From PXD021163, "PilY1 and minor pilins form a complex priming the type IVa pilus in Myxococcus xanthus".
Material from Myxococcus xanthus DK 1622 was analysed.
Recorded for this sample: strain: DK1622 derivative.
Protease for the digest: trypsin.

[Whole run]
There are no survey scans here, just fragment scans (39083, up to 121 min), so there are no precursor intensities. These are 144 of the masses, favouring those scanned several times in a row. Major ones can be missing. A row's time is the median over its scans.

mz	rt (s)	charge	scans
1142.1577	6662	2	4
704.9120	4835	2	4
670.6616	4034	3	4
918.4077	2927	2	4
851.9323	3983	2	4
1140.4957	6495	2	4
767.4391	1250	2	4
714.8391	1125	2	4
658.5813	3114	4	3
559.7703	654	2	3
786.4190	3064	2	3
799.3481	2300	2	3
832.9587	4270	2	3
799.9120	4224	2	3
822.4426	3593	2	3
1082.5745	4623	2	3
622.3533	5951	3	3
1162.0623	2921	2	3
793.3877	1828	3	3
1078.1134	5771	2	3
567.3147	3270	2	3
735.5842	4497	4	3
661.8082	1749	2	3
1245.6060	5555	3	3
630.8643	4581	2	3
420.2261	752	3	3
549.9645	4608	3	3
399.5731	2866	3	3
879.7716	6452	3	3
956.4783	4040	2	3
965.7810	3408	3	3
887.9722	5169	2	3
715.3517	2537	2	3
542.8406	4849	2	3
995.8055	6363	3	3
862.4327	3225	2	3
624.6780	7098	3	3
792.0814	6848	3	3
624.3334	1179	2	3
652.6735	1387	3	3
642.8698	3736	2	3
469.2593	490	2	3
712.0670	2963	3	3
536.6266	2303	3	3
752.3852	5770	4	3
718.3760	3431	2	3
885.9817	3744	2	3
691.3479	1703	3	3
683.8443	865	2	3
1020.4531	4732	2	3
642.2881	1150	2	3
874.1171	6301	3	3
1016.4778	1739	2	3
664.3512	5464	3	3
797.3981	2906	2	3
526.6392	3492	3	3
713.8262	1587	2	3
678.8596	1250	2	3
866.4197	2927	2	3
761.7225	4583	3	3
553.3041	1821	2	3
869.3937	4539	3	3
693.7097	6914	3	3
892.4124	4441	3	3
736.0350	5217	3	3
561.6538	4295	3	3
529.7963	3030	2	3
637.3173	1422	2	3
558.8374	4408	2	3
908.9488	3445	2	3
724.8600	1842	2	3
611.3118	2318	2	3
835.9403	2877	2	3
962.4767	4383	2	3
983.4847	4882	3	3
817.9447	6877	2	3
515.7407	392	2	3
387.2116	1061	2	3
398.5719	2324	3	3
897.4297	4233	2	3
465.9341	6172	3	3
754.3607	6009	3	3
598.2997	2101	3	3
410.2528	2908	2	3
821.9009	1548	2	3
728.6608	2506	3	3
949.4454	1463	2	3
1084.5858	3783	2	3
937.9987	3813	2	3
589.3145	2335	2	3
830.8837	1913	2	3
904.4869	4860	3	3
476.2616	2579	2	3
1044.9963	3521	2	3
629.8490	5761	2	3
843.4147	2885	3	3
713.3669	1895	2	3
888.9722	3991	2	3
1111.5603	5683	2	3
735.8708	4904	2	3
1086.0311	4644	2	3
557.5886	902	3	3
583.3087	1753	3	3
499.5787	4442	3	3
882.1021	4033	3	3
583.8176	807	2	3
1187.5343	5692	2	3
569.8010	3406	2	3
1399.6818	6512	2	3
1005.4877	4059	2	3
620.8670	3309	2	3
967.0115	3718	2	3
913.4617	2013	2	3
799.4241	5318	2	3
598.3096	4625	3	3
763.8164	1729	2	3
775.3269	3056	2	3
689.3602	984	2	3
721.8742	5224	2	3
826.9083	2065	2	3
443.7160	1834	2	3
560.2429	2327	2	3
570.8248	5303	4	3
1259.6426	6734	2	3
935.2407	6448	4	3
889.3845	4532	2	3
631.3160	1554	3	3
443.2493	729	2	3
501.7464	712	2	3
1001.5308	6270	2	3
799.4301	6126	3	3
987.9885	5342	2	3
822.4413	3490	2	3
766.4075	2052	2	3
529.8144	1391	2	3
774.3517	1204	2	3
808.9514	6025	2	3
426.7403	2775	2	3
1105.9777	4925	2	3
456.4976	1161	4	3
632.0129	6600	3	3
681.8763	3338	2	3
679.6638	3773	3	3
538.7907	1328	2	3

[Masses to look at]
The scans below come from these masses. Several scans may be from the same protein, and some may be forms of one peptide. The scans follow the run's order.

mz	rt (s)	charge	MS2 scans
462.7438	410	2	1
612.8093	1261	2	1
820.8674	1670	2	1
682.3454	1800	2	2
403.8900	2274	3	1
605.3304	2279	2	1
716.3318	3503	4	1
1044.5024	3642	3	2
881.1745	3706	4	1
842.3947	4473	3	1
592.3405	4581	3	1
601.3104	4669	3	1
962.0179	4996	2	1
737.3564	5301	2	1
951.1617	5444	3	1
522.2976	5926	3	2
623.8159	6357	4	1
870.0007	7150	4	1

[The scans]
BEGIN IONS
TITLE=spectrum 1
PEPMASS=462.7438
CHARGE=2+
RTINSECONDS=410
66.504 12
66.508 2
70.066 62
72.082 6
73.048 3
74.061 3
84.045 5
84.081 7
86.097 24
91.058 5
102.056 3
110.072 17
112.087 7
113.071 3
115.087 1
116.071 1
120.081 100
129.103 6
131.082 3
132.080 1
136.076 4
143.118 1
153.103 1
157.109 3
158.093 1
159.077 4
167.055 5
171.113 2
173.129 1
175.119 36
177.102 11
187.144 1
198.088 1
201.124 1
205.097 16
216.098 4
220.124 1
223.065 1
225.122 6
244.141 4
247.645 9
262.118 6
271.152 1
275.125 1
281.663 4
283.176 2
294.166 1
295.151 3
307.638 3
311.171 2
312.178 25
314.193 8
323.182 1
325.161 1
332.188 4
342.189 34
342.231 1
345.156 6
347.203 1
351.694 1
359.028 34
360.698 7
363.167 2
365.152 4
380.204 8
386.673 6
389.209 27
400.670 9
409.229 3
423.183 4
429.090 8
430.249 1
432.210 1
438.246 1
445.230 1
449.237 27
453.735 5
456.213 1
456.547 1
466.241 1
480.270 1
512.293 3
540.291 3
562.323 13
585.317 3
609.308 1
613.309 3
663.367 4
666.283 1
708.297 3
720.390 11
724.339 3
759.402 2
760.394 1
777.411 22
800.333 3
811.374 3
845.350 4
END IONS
Possible peptides:
  FGGTLHHR - 99%
Source protein: succinate dehydrogenase (sdhA, Q1D6J1)
Peaks accounted for:
175.119	y1
312.178	y2
449.237	y3
562.323	y4
281.663	y4++
663.367	y5
332.188	y5++
720.390	y6
360.698	y6++
777.411	y7
389.209	y7++
205.097	b2
262.118	b3
363.167	b4
613.309	b6
157.109	y1-H2O
158.093	y1-NH3
294.166	y2-H2O
295.151	y2-NH3
432.210	y3-NH3
323.182	y5-H2O++
351.694	y6-H2O++
759.402	y7-H2O
380.204	y7-H2O++
345.156	b4-H2O
177.102	a2
585.317	a6
453.735	prec-H2O++
131.082	int GT-CO
159.077	int GT
198.088	int GGT-H2O
216.098	int GGT
275.125	int HH
74.061	immonium T
86.097	immonium L/I
110.072	immonium H
112.087	immonium R-NH3
120.081	immonium F

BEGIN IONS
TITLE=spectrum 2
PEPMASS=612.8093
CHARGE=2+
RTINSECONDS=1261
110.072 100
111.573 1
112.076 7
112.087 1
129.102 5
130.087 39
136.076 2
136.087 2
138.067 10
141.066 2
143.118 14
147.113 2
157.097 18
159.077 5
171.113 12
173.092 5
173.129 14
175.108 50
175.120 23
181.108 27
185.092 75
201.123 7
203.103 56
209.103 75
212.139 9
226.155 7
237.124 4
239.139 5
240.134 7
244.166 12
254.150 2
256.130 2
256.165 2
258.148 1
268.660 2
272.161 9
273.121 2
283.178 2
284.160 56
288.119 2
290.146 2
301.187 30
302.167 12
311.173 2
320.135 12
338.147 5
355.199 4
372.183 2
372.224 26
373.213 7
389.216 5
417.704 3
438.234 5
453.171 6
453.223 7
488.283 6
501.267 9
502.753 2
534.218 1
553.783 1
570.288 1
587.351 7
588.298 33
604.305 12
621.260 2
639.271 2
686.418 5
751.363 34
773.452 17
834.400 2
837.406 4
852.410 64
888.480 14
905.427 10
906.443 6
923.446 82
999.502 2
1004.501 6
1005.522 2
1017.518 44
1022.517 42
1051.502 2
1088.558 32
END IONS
Possible peptides:
  TTVATYSEAGPK - 99%
Source protein: succinate dehydrogenase (sdhA, Q1D6J1)
Peaks accounted for:
147.113	y1
244.166	y2
301.187	y3
372.224	y4
501.267	y5
588.298	y6
751.363	y7
852.410	y8
923.446	y9
1022.517	y10
203.103	b2
129.102	y1-H2O
130.087	y1-NH3
226.155	y2-H2O
283.178	y3-H2O
570.288	y6-H2O
834.400	y8-H2O
417.704	y8-H2O++
453.223	y9-H2O++
1004.501	y10-H2O
502.753	y10-H2O++
185.092	b2-H2O
284.160	b3-H2O
355.199	b4-H2O
175.108	a2
143.118	int VA-CO
171.113	int VA
173.092	int AT
173.129	int TV-CO
201.123	int TV
254.150	int TVA-H2O
272.161	int TVA
288.119	int SEA
136.076	immonium Y
Probable second peptide in the scan: HAEDSVVVVDR (2+), giving y1 175.120, b2 209.103, y2 290.146, b3 338.147, y3 389.216, b4 453.171, y4 488.283, y5 587.351, b6 639.271, y6 686.418, y7 773.452, b8 837.406, y8 888.480, y9 1017.518, b10 1051.502, y10 1088.558

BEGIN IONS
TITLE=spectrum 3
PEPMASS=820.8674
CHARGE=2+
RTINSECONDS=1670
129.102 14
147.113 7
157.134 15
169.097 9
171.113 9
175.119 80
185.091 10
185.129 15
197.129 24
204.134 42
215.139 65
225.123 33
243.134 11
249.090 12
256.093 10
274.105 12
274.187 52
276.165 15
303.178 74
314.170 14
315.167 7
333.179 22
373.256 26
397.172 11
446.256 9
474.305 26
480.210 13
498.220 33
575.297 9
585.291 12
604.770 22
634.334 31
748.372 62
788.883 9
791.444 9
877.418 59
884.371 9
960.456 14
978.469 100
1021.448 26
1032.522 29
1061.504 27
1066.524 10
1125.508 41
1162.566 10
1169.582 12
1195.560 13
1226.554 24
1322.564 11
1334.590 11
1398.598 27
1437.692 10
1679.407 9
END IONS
Possible peptides:
  ELGDTM[+15.9949]TENC[+57.0215]TVVR - 99%
Source protein: succinate dehydrogenase (sdhA, Q1D6J1)
Peaks accounted for:
175.119	y1
274.187	y2
373.256	y3
474.305	y4
634.334	y5
748.372	y6
877.418	y7
978.469	y8
1125.508	y9
1226.554	y10
1398.598	y12
243.134	b2
960.456	y8-H2O
1061.504	y9-CH4SO
604.770	y10-H2O++
225.123	b2-H2O
397.172	b4-H2O
498.220	b5-H2O
215.139	a2
171.113	int LG
249.090	int TM[+15.9949]
256.093	int GDT-H2O
274.105	int GDT
Probable second peptide in the scan: AIEASHGATEVEIEGK (2+), giving y1 147.113, b2 185.129, y2 204.134, b3 314.170, y3 333.179, y10 1032.522, b11 1066.524, y11 1169.582, b12 1195.560, b14 1437.692

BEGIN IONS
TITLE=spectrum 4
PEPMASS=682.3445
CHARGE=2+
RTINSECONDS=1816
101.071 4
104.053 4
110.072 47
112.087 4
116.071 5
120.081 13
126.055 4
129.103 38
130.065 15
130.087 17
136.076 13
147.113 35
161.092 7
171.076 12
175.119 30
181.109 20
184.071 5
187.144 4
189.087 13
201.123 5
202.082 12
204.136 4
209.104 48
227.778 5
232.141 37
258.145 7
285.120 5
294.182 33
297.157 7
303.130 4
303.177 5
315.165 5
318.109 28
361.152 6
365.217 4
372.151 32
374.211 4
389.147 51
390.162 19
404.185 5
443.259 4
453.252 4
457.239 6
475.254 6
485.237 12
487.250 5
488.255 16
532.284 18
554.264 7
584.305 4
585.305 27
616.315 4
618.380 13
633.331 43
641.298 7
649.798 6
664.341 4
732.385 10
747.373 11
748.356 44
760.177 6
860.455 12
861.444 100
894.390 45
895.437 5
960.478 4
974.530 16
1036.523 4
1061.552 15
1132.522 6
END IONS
Possible peptides:
  STNSIIN[+0.9840]TGTAAGR - 99%
Source protein: succinate dehydrogenase (sdhA, Q1D6J1)
Peaks accounted for:
175.119	y1
232.141	y2
303.177	y3
374.211	y4
532.284	y6
633.331	y7
748.356	y8
861.444	y9
974.530	y10
1061.552	y11
189.087	b2
303.130	b3
390.162	b4
171.076	b2-H2O
285.120	b3-H2O
372.151	b4-H2O
485.237	b5-H2O
161.092	a2
297.157	int NSI-H2O
315.165	int NSI
112.087	immonium R-NH3

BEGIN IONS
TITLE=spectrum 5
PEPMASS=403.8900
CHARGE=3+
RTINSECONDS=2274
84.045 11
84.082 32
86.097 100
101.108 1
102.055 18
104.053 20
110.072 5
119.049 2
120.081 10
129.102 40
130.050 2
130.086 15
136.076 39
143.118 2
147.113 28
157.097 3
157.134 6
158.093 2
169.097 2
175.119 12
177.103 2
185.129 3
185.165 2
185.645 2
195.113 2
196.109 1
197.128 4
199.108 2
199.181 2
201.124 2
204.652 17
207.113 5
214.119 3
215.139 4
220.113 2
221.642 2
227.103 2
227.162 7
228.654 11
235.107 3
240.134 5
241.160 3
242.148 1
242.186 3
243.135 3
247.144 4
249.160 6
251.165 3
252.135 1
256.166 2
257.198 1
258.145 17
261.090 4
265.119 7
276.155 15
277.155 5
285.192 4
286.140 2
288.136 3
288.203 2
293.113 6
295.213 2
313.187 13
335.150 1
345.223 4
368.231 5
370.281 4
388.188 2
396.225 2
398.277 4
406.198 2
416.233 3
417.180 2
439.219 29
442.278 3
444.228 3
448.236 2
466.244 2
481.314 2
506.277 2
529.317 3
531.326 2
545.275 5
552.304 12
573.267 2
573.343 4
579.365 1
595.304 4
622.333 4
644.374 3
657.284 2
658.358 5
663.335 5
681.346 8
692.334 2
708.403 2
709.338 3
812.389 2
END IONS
Possible peptides:
  IKGVMEIYEK - 99%
Source protein: succinate dehydrogenase (sdhA, Q1D6J1)
Peaks accounted for:
147.113	y1
276.155	y2
439.219	y3
220.113	y3++
552.304	y4
681.346	y5
812.389	y6
242.186	b2
398.277	b4
529.317	b5
658.358	b6
129.102	y1-H2O
130.086	y1-NH3
258.145	y2-H2O
663.335	y5-H2O
370.281	a4
157.097	int GV
215.139	int EI-CO
243.135	int EI
249.160	int IY-CO
261.090	int ME
265.119	int YE-CO
277.155	int IY
285.192	int KGV
288.136	int GVM
293.113	int YE
388.188	int EIY-H2O
406.198	int EIY
416.233	int KGVM
417.180	int GVME
84.045	immonium E-H2O
84.082	immonium K-NH3
86.097	immonium L/I
101.108	immonium K
102.055	immonium E
104.053	immonium M
136.076	immonium Y

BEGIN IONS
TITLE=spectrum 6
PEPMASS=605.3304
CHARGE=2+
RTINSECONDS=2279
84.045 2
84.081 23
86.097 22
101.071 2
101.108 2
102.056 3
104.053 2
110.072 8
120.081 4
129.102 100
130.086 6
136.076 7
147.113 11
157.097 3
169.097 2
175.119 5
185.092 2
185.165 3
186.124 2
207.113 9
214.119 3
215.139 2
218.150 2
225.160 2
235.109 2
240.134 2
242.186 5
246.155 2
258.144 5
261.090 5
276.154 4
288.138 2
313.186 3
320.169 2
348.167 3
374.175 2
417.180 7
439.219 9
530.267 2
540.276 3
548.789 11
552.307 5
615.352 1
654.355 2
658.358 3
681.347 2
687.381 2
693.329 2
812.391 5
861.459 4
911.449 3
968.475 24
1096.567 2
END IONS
Same neutral mass as scan 5, in a different charge state and at about the same time. Recurring here: scan 5's b2, b6, y1, y2, y3, y4, y5 and y6.
Possible peptides:
  IKGVMEIYEK - 99%
Source protein: succinate dehydrogenase (sdhA, Q1D6J1)
Peaks accounted for:
147.113	y1
276.154	y2
439.219	y3
552.307	y4
681.347	y5
812.391	y6
911.449	y7
968.475	y8
1096.567	y9
548.789	y9++
242.186	b2
658.358	b6
129.102	y1-H2O
130.086	y1-NH3
258.144	y2-H2O
540.276	y9-NH3++
225.160	b2-NH3
288.138	int GVM
374.175	int MEI
417.180	int GVME
84.045	immonium E-H2O
84.081	immonium K-NH3
86.097	immonium L/I
101.108	immonium K
102.056	immonium E
104.053	immonium M
136.076	immonium Y

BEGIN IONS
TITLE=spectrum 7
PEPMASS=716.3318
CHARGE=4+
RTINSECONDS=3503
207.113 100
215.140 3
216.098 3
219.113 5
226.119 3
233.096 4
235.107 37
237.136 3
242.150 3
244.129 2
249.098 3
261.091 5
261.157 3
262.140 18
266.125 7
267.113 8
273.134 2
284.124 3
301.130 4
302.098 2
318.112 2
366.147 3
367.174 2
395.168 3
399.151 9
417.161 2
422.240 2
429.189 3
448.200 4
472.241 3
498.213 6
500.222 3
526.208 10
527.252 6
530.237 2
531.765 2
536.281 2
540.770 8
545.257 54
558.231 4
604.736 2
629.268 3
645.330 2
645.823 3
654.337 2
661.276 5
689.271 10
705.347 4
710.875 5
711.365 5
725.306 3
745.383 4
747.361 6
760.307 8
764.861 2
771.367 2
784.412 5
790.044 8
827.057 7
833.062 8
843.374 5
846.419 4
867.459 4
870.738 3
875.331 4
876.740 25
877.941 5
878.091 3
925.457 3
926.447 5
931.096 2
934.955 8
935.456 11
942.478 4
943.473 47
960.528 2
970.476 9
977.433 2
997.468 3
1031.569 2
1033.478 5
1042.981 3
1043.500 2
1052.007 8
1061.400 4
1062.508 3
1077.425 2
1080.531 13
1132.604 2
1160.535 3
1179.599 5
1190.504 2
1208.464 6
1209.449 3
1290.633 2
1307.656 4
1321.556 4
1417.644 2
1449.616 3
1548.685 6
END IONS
Possible peptides:
  AYMEGAHYAN[+0.9840]GEFIQVHPTSIPGEDK - 85%
Source protein: succinate dehydrogenase (sdhA, Q1D6J1)
Peaks accounted for:
262.140	y2
448.200	y4
545.257	y5
273.134	y5++
745.383	y7
846.419	y8
943.473	y9
472.241	y9++
1080.531	y10
540.770	y10++
1179.599	y11
1307.656	y12
654.337	y12++
710.875	y13++
784.412	y14++
934.955	y17++
970.476	y18++
1052.007	y19++
747.361	y20+++
790.044	y22+++
833.062	y23+++
876.740	y24+++
931.096	y25+++
235.107	b2
366.147	b3
760.307	b7
244.129	y2-H2O
527.252	y5-H2O
925.457	y9-H2O
926.447	y9-NH3
1062.508	y10-H2O
531.765	y10-H2O++
1290.633	y12-NH3
645.330	y12-H2O++
645.823	y12-NH3++
1043.500	y19-NH3++
207.113	a2
233.096	int ME-CO
237.136	int VH
242.150	int IQ
261.091	int ME
266.125	int GAH
284.124	int PGE
301.130	int HY
302.098	int N[+0.9840]GE
318.112	int MEG
395.168	int EGAH
399.151	int PGED
429.189	int GAHY
935.456	y17++ 13C

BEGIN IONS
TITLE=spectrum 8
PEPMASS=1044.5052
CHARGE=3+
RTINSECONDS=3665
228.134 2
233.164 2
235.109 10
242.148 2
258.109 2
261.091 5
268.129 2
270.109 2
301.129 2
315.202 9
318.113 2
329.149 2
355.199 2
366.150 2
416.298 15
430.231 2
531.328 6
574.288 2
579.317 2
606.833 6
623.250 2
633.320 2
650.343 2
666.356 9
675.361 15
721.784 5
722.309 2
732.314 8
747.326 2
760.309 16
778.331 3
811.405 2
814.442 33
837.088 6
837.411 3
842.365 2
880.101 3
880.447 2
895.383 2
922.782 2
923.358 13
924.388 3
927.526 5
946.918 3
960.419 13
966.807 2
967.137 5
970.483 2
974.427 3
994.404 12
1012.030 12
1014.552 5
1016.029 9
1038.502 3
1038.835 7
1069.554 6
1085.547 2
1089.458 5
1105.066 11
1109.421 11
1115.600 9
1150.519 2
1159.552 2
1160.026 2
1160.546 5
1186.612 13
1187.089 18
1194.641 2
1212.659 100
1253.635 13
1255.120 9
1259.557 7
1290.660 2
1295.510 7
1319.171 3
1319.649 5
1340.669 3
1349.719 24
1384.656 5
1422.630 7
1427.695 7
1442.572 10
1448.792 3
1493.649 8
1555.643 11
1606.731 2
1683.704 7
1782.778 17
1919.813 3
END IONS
Against scan 7, the neutral mass is about 269.20 Da heavier. The peaks in common include scan 7's b2, b3 and b7. Moved by the same mass, divided by the ion's charge: scan 7's y2 to 531.328 (y4 here), y5 to 814.442 (y7 here), y8 to 1115.600 (y10 here), y9 to 1212.659 (y11 here), y9++ to 606.833 (y11++ here).
Possible peptides:
  AYMEGAHYAN[+0.9840]GEFIQVHPTSIPGEDKLR - 99%
Source protein: succinate dehydrogenase (sdhA, Q1D6J1)
Peaks accounted for:
416.298	y3
531.328	y4
814.442	y7
927.526	y8
1014.552	y9
1115.600	y10
1212.659	y11
606.833	y11++
1349.719	y12
675.361	y12++
1448.792	y13
1012.030	y18++
1069.554	y19++
1105.066	y20++
1186.612	y21++
1255.120	y22++
1290.660	y23++
1319.171	y24++
922.782	y25+++
235.109	b2
366.150	b3
623.250	b6
760.309	b7
923.358	b8
994.404	b9
1109.421	b10
1295.510	b12
1442.572	b13
721.784	b13++
1555.643	b14
778.331	b14++
1683.704	b15
842.365	b15++
1782.778	b16
1919.813	b17
960.419	b17++
1159.552	b21++
1422.630	b26++
1194.641	y11-H2O
666.356	y12-H2O++
1150.519	b21-H2O++
732.314	a7
895.383	a8
1038.502	prec-H2O+++
1038.835	prec-NH3+++
228.134	int QV
242.148	int IQ
258.109	int EGA
261.091	int ME
301.129	int HY
318.113	int MEG
355.199	int SIPG

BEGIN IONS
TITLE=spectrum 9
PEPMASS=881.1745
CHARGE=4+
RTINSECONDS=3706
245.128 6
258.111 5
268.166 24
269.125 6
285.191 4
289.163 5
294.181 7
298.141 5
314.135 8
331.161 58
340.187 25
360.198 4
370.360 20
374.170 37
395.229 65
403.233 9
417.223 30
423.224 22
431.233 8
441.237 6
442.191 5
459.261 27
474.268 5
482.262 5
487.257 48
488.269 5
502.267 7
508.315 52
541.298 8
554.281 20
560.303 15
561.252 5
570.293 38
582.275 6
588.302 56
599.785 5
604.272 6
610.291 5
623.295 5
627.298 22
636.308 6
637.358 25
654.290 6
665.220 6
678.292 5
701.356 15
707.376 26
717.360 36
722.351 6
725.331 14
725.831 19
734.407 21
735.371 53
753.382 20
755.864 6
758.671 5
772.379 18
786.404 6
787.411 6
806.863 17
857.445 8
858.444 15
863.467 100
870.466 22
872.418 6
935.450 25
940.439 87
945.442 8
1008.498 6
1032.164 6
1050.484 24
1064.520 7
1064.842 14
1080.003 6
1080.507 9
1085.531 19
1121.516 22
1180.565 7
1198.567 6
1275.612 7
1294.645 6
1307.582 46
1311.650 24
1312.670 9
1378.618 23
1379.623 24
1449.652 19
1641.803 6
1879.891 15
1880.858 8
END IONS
Possible peptides:
  TQTPAEGSPKNQSTTIPGLYAAGEADYAFHGANR isolated at M+1 - 85%
Source protein: succinate dehydrogenase (sdhA, Q1D6J1)
Peaks accounted for:
289.163	y2
360.198	y3
417.223	y4
554.281	y5
701.356	y6
772.379	y7
935.450	y8
1050.484	y9
1121.516	y10
1307.582	y12
654.290	y12++
1378.618	y13
1449.652	y14
725.331	y14++
806.863	y15++
1879.891	y18
940.439	y18++
627.298	y18+++
331.161	b3
1641.803	b16
314.135	b3-NH3
610.291	b6-H2O
755.864	b15-H2O++
258.111	int AEG
268.166	int IPG
298.141	int PAE
431.233	int PGLY
442.191	int PAEGS
502.267	int PGLYA
725.831	y14++ 13C
1379.623	y13 13C

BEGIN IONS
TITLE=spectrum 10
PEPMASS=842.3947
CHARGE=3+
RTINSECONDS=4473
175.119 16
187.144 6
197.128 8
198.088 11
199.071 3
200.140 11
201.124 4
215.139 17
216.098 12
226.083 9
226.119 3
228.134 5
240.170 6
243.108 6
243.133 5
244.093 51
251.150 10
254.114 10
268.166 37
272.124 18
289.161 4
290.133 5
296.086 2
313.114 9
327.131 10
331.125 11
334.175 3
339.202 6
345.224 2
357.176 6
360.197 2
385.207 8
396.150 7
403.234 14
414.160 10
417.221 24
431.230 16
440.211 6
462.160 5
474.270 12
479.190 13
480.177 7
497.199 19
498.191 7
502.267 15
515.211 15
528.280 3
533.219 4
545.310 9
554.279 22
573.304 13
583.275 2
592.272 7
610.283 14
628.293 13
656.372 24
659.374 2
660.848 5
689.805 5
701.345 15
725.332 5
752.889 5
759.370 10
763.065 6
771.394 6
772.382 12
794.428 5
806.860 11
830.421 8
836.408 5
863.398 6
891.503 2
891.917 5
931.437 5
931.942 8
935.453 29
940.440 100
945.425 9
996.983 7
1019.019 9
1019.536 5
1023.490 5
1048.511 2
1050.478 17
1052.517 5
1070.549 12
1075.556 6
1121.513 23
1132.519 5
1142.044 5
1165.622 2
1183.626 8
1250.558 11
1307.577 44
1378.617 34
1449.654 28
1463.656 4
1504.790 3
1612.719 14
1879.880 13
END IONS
Possible peptides:
  N[+0.9840]QSTTIPGLYAAGEADYAFHGANR - 90%
Source protein: succinate dehydrogenase (sdhA, Q1D6J1)
Peaks accounted for:
175.119	y1
289.161	y2
360.197	y3
417.221	y4
554.279	y5
701.345	y6
772.382	y7
935.453	y8
1050.478	y9
1121.513	y10
1250.558	y11
1307.577	y12
1378.617	y13
689.805	y13++
1449.654	y14
725.332	y14++
1612.719	y15
806.860	y15++
863.398	y16++
891.917	y17++
1879.880	y18
940.440	y18++
996.983	y19++
244.093	b2
331.125	b3
533.219	b5
931.437	y18-H2O++
226.083	b2-H2O
313.114	b3-H2O
414.160	b4-H2O
515.211	b5-H2O
628.293	b6-H2O
216.098	a2
187.144	int TI-CO
197.128	int TI-H2O
215.139	int TI
243.108	int GAN
268.166	int IPG
272.124	int STT-H2O
290.133	int STT
334.175	int GLY
431.230	int PGLY
502.267	int PGLYA
573.304	int PGLYAA
931.942	y18-H2O++ 13C

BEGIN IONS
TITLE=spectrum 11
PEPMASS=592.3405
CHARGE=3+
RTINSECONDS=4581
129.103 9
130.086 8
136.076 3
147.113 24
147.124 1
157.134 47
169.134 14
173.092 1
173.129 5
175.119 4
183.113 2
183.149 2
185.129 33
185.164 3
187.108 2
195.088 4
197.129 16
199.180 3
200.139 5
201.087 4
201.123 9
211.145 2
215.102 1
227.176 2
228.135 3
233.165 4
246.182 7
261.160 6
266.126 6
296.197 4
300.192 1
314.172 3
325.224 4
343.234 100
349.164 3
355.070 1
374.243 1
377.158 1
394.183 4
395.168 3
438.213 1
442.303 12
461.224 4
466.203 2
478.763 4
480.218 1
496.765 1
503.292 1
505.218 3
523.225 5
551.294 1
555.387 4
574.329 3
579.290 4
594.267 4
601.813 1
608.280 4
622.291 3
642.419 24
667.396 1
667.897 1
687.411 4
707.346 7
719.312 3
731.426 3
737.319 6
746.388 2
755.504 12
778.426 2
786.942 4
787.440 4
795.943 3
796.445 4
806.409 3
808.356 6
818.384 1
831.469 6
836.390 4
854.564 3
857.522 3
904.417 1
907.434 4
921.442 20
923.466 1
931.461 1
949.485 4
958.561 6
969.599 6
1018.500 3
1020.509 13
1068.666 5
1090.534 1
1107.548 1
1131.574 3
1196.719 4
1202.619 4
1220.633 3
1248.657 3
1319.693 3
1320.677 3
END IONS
Possible peptides:
  LAEAGHQVDVLSLVPVK - 99%
Source protein: succinate dehydrogenase (sdhA, Q1D6J1)
Peaks accounted for:
147.113	y1
246.182	y2
343.234	y3
442.303	y4
555.387	y5
642.419	y6
755.504	y7
854.564	y8
969.599	y9
1068.666	y10
1196.719	y11
667.396	y12++
731.426	y14++
795.943	y15++
831.469	y16++
185.129	b2
314.172	b3
579.290	b6
707.346	b7
806.409	b8
921.442	b9
461.224	b9++
1020.509	b10
1220.633	b12
129.103	y1-H2O
130.086	y1-NH3
325.224	y3-H2O
786.942	y15-H2O++
787.440	y15-NH3++
904.417	b9-NH3
1202.619	b12-H2O
601.813	b12-H2O++
157.134	a2
551.294	a6
778.426	a8
169.134	int VP-CO
173.092	int AE-CO
173.129	int LS-CO
183.113	int LS-H2O
187.108	int VD-CO
195.088	int GH
197.129	int VP
200.139	int QV-CO
201.087	int AE
201.123	int LS
215.102	int VD
228.135	int QV
266.126	int HQ
296.197	int VPV
300.192	int VLS
394.183	int AGHQ
395.168	int EAGH
480.218	int HQVD
667.897	y12++ 13C
796.445	y15++ 13C

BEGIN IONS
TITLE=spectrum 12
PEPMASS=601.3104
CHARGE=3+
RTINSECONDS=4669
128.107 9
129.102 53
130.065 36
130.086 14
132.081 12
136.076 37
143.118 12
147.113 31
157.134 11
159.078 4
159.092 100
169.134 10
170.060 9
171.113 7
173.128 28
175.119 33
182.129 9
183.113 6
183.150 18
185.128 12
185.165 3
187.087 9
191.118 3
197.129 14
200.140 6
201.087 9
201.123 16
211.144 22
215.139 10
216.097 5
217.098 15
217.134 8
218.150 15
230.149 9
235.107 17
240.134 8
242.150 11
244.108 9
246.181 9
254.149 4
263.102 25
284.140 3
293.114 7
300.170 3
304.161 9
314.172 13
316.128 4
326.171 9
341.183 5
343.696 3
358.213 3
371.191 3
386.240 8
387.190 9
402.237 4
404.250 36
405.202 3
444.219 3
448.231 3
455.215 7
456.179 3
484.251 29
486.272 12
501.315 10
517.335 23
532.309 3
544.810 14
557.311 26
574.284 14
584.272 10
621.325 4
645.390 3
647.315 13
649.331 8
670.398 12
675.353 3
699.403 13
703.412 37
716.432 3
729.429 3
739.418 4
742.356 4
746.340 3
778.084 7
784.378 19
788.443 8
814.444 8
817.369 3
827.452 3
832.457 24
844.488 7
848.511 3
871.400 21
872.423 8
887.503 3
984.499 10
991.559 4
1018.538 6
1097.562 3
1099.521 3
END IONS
Possible peptides:
  VTKYEYWEWLGTVK - 99%
Source protein: succinate dehydrogenase (sdhA, Q1D6J1)
Peaks accounted for:
147.113	y1
246.181	y2
404.250	y4
517.335	y5
703.412	y6
832.457	y7
1018.538	y8
201.123	b2
621.325	b5
129.102	y1-H2O
130.086	y1-NH3
386.240	y4-H2O
343.696	y6-NH3++
814.444	y7-H2O
647.315	y10-NH3++
183.113	b2-H2O
173.128	a2
456.179	int YEY
584.272	int KYEY
136.076	immonium Y
159.092	immonium W

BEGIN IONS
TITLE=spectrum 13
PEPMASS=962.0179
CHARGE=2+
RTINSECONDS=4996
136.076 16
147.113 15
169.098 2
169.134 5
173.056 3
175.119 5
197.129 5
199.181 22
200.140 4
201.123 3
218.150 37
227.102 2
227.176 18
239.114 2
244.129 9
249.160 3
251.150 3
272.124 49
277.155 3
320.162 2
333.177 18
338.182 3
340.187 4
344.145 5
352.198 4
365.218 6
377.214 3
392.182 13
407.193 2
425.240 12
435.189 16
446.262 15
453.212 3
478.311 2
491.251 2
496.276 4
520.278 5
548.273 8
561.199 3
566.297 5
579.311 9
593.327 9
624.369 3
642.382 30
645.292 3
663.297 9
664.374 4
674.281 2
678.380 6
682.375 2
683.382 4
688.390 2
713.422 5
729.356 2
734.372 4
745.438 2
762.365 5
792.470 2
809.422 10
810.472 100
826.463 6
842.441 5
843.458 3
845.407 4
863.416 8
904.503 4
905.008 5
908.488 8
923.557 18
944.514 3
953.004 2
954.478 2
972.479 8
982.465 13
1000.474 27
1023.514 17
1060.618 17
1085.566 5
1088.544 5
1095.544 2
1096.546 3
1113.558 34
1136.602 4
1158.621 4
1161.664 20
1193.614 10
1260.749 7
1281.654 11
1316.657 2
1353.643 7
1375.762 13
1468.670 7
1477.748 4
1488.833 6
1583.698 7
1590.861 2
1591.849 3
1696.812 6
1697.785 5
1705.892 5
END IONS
Possible peptides:
  DGVYLDVTHIPAPVLDAK - 99%
Source protein: succinate dehydrogenase (sdhA, Q1D6J1)
Peaks accounted for:
147.113	y1
218.150	y2
333.177	y3
446.262	y4
642.382	y6
713.422	y7
810.472	y8
923.557	y9
1060.618	y10
1161.664	y11
1375.762	y13
688.390	y13++
1488.833	y14
826.463	y15++
904.503	y17++
173.056	b2
272.124	b3
435.189	b4
548.273	b5
663.297	b6
762.365	b7
863.416	b8
1000.474	b9
1113.558	b10
1281.654	b12
1590.861	b15
1705.892	b16
200.140	y2-H2O
201.123	y2-NH3
624.369	y6-H2O
792.470	y8-H2O
645.292	b6-H2O
845.407	b8-H2O
982.465	b9-H2O
1095.544	b10-H2O
244.129	a3
407.193	a4
520.278	a5
734.372	a7
972.479	a9
1085.566	a10
953.004	prec-H2O++
169.098	int PA
169.134	int PV-CO
197.129	int PV
239.114	int TH
249.160	int YL-CO
251.150	int HI
277.155	int YL
320.162	int GVY
338.182	int VTH
352.198	int THI
365.218	int PAPV
392.182	int YLD
425.240	int PVLD
453.212	int DVTH
491.251	int VYLD
496.276	int PVLDA
593.327	int PAPVLD
136.076	immonium Y
905.008	y17++ 13C

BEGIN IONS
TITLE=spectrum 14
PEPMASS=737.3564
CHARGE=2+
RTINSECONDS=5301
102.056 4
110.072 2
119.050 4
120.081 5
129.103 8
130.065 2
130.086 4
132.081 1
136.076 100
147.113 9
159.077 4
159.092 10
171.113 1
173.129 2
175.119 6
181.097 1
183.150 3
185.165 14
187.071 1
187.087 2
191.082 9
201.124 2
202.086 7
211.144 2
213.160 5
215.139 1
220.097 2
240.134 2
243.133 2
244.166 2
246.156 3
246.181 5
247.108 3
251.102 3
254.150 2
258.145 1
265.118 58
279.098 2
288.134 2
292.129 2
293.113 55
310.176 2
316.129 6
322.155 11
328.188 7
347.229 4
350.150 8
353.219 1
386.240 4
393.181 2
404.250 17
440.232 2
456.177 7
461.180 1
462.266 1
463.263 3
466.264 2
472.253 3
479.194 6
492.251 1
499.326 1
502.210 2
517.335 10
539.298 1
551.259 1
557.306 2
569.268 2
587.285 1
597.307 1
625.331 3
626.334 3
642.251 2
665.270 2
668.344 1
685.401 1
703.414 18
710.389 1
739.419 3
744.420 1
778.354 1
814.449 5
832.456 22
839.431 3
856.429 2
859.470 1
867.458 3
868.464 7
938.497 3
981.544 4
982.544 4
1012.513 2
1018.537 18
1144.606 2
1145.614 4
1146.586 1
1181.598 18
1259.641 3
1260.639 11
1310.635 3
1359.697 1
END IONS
Against scan 12, the neutral mass is about 328.21 Da lighter. Shared peaks include scan 12's y1, y2, y4, y5, y6, y7 and y8. Shifted by that mass: scan 12's b5 to 293.113 (b2 here).
Possible peptides:
  YEYWEWLGTVK - 99%
Source protein: succinate dehydrogenase (sdhA, Q1D6J1)
Peaks accounted for:
147.113	y1
246.181	y2
347.229	y3
404.250	y4
517.335	y5
703.414	y6
832.456	y7
1018.537	y8
1181.598	y9
1310.635	y10
293.113	b2
456.177	b3
642.251	b4
129.103	y1-H2O
130.086	y1-NH3
386.240	y4-H2O
499.326	y5-H2O
685.401	y6-H2O
814.449	y7-H2O
265.118	a2
159.077	int GT
171.113	int LG
173.129	int TV-CO
201.124	int TV
240.134	int GTV-H2O
258.145	int GTV
288.134	int WE-CO
316.129	int WE
322.155	int YW-CO
350.150	int YW
461.180	int EYW-H2O
479.194	int EYW
502.210	int WEW
665.270	int YWEW
102.056	immonium E
136.076	immonium Y
159.092	immonium W
Probable second peptide in the scan: LVDYIELYSSLR (2+), giving y1 175.119, b2 213.160, b3 328.188, y4 462.266, y5 625.331, y7 867.458

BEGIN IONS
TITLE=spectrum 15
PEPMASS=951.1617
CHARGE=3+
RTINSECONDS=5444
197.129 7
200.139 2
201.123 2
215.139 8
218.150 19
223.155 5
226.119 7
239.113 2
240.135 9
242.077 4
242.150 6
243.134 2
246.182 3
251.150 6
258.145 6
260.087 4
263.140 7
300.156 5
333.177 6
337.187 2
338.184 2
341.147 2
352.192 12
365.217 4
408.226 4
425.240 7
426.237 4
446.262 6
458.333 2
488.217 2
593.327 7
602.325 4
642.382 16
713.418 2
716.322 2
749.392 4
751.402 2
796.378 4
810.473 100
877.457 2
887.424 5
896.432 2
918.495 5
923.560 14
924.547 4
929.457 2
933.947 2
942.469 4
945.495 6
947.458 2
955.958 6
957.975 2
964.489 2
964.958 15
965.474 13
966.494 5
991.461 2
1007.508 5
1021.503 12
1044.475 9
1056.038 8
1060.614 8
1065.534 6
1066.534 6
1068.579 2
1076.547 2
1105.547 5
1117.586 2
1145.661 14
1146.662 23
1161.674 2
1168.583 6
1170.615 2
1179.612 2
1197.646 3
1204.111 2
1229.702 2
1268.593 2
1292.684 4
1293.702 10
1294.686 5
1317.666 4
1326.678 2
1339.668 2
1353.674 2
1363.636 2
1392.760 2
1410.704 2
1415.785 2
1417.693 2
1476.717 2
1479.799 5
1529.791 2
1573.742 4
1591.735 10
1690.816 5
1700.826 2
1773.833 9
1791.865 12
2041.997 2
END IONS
Against scan 13, the neutral mass is about 928.44 Da heavier. Shared peaks include that scan's y3, y4, y6, y7, y8, y9, y10 and y11. Shifted by that mass: scan 13's b4 to 1363.636 (b13 here), b5 to 1476.717 (b14 here), b6 to 1591.735 (b15 here), b7 to 1690.816 (b16 here), b8 to 1791.865 (b17 here).
Possible peptides:
  ELGMGIN[+0.9840]GRDGVYLDVTHIPAPVLDAK - 95%
Source protein: succinate dehydrogenase (sdhA, Q1D6J1)
Peaks accounted for:
218.150	y2
333.177	y3
446.262	y4
642.382	y6
713.418	y7
810.473	y8
923.560	y9
1060.614	y10
1161.674	y11
1068.579	y20++
243.134	b2
300.156	b3
488.217	b5
716.322	b7
929.457	b9
1044.475	b10
1363.636	b13
1476.717	b14
1591.735	b15
796.378	b15++
1690.816	b16
1791.865	b17
896.432	b17++
964.958	b18++
2041.997	b19
1021.503	b19++
1105.547	b21++
1317.666	b25++
200.139	y2-H2O
201.123	y2-NH3
1117.586	y21-NH3++
1573.742	b15-H2O
1773.833	b17-H2O
887.424	b17-H2O++
955.958	b18-H2O++
215.139	a2
945.495	prec-NH3+++
197.129	int PV
223.155	int HI-CO
239.113	int TH
251.150	int HI
263.140	int VY
338.184	int VTH
365.217	int PAPV
425.240	int PVLD
593.327	int PAPVLD

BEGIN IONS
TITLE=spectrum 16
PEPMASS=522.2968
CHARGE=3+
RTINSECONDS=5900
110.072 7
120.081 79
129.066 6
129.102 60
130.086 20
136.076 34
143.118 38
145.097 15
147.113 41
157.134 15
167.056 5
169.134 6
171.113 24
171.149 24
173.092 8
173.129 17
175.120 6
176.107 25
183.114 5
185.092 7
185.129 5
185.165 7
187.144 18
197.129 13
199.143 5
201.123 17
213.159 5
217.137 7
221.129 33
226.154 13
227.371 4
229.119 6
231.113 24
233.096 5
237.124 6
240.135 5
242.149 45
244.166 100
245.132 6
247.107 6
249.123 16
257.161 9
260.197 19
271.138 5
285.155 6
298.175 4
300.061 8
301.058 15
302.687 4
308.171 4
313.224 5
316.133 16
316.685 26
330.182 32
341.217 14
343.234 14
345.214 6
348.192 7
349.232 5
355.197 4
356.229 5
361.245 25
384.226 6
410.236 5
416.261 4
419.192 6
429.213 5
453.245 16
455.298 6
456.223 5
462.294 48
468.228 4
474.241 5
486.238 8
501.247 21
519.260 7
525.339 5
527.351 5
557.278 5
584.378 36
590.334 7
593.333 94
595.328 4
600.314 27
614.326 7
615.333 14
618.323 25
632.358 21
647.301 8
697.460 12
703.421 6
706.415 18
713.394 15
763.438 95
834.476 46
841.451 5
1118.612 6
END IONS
Possible peptides:
  FTVVGGGLAGLMTTIK - 99%
Source protein: succinate dehydrogenase (sdhA, Q1D6J1)
Peaks accounted for:
147.113	y1
260.197	y2
361.245	y3
462.294	y4
593.333	y5
706.415	y6
763.438	y7
834.476	y8
249.123	b2
348.192	b3
618.323	b7
129.102	y1-H2O
130.086	y1-NH3
343.234	y3-H2O
231.113	b2-H2O
330.182	b3-H2O
600.314	b7-H2O
713.394	b8-H2O
841.451	b10-H2O
221.129	a2
129.066	int AG
143.118	int GL-CO
157.134	int LA-CO
171.113	int GL
171.149	int VV-CO
173.129	int TV-CO
183.114	int TV-H2O
185.129	int LA
199.143	int VV
201.123	int TV
217.137	int LM-CO
233.096	int MT
242.149	int GLA
245.132	int LM
271.138	int VGGG
285.155	int GGGL
120.081	immonium F

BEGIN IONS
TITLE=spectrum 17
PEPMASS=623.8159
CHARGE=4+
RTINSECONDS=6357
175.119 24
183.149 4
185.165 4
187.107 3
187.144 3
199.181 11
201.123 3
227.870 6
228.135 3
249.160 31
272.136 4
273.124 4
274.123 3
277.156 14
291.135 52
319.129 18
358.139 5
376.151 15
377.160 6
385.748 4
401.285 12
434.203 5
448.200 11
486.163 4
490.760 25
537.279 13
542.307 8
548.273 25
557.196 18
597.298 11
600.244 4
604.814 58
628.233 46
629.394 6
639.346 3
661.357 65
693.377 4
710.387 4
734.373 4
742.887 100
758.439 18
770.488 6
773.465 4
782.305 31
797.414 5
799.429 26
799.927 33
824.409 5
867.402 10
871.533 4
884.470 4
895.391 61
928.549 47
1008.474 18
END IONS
Possible peptides:
  GMC[+57.0215]HAAPGIIYLLDRMGVTFNR - 99%
Source protein: succinate dehydrogenase (sdhA, Q1D6J1)
Peaks accounted for:
175.119	y1
537.279	y4
824.409	y7
490.760	y8++
548.273	y9++
604.814	y10++
661.357	y11++
742.887	y12++
799.429	y13++
486.163	b4
557.196	b5
628.233	b6
782.305	b8
895.391	b9
448.200	b9++
1008.474	b10
272.136	y2-NH3
734.373	y12-NH3++
867.402	a9
201.123	int VT
249.160	int IY-CO
277.156	int IY
799.927	y13++ 13C

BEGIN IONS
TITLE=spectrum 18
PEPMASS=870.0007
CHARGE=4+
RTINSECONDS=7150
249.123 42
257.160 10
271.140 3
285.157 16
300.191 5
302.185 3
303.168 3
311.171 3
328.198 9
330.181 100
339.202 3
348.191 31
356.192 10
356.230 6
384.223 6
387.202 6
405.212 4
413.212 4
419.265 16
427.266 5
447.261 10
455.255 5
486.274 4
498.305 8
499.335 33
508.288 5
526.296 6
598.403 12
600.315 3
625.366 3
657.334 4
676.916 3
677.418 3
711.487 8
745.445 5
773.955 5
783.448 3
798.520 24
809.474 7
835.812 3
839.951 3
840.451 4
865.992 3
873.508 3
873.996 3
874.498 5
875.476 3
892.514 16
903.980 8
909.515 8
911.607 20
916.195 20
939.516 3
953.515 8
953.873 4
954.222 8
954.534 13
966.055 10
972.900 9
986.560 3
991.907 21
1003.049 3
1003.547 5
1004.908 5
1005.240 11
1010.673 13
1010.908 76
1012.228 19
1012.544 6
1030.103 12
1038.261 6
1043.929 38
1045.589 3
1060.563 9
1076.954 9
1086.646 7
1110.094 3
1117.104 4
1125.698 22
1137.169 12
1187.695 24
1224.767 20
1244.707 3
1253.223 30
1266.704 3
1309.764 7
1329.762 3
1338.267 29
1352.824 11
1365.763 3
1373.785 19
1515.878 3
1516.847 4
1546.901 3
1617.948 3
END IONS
Possible peptides:
  FTVVGGGLAGLMTTIKLAEAGHQVDVLSLVPVKR - 99%
Source protein: succinate dehydrogenase (sdhA, Q1D6J1)
Peaks accounted for:
499.335	y4
598.403	y5
711.487	y6
798.520	y7
911.607	y8
1010.673	y9
1125.698	y10
1224.767	y11
1352.824	y12
676.916	y12++
745.445	y13++
1546.901	y14
773.955	y14++
1617.948	y15
809.474	y15++
873.996	y16++
909.515	y17++
1030.103	y19++
1086.646	y20++
1137.169	y21++
1187.695	y22++
1253.223	y23++
835.812	y23+++
1309.764	y24++
873.508	y24+++
1338.267	y25++
892.514	y25+++
1373.785	y26++
916.195	y26+++
972.900	y28+++
991.907	y29+++
1010.908	y30+++
1043.929	y31+++
1076.954	y32+++
249.123	b2
348.191	b3
447.261	b4
865.992	b18++
1244.707	y23-NH3++
1329.762	y25-NH3++
330.181	b3-H2O
486.274	b5-H2O
600.315	b7-H2O
954.534	b11-H2O
419.265	a4
271.140	int VGGG
285.157	int GGGL
300.191	int TVV
677.418	y12++ 13C
874.498	y16++ 13C

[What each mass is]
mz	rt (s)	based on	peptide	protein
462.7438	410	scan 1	FGGTLHHR	sdhA
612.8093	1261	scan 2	TTVATYSEAGPK	sdhA
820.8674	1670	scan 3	ELGDTM[+15.9949]TENC[+57.0215]TVVR	sdhA
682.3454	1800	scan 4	STNSIIN[+0.9840]TGTAAGR	sdhA
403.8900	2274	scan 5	IKGVMEIYEK	sdhA
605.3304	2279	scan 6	IKGVMEIYEK	sdhA
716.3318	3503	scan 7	AYMEGAHYAN[+0.9840]GEFIQVHPTSIPGEDK	sdhA
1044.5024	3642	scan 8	AYMEGAHYAN[+0.9840]GEFIQVHPTSIPGEDKLR	sdhA
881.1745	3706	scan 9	TQTPAEGSPKNQSTTIPGLYAAGEADYAFHGANR isolated at M+1	sdhA
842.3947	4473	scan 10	N[+0.9840]QSTTIPGLYAAGEADYAFHGANR	sdhA
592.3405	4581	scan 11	LAEAGHQVDVLSLVPVK	sdhA
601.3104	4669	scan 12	VTKYEYWEWLGTVK	sdhA
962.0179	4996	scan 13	DGVYLDVTHIPAPVLDAK	sdhA
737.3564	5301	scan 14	YEYWEWLGTVK	sdhA
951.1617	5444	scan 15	ELGMGIN[+0.9840]GRDGVYLDVTHIPAPVLDAK	sdhA
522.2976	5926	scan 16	FTVVGGGLAGLMTTIK	sdhA
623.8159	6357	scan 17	GMC[+57.0215]HAAPGIIYLLDRMGVTFNR	sdhA
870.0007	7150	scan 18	FTVVGGGLAGLMTTIKLAEAGHQVDVLSLVPVKR	sdhA

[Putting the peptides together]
- Scans 1, 2, 3, 4, 5, 6, 7, 8, 9, 10, 11, 12, 13, 14, 15, 16, 17 and 18: 17 peptides of succinate dehydrogenase (sdhA, Q1D6J1). These scans cover residues 8-41, 86-107, 118-125, 154-167, 208-249, 312-348, 382-415, 483-496 and 596-607 of its 626 residues.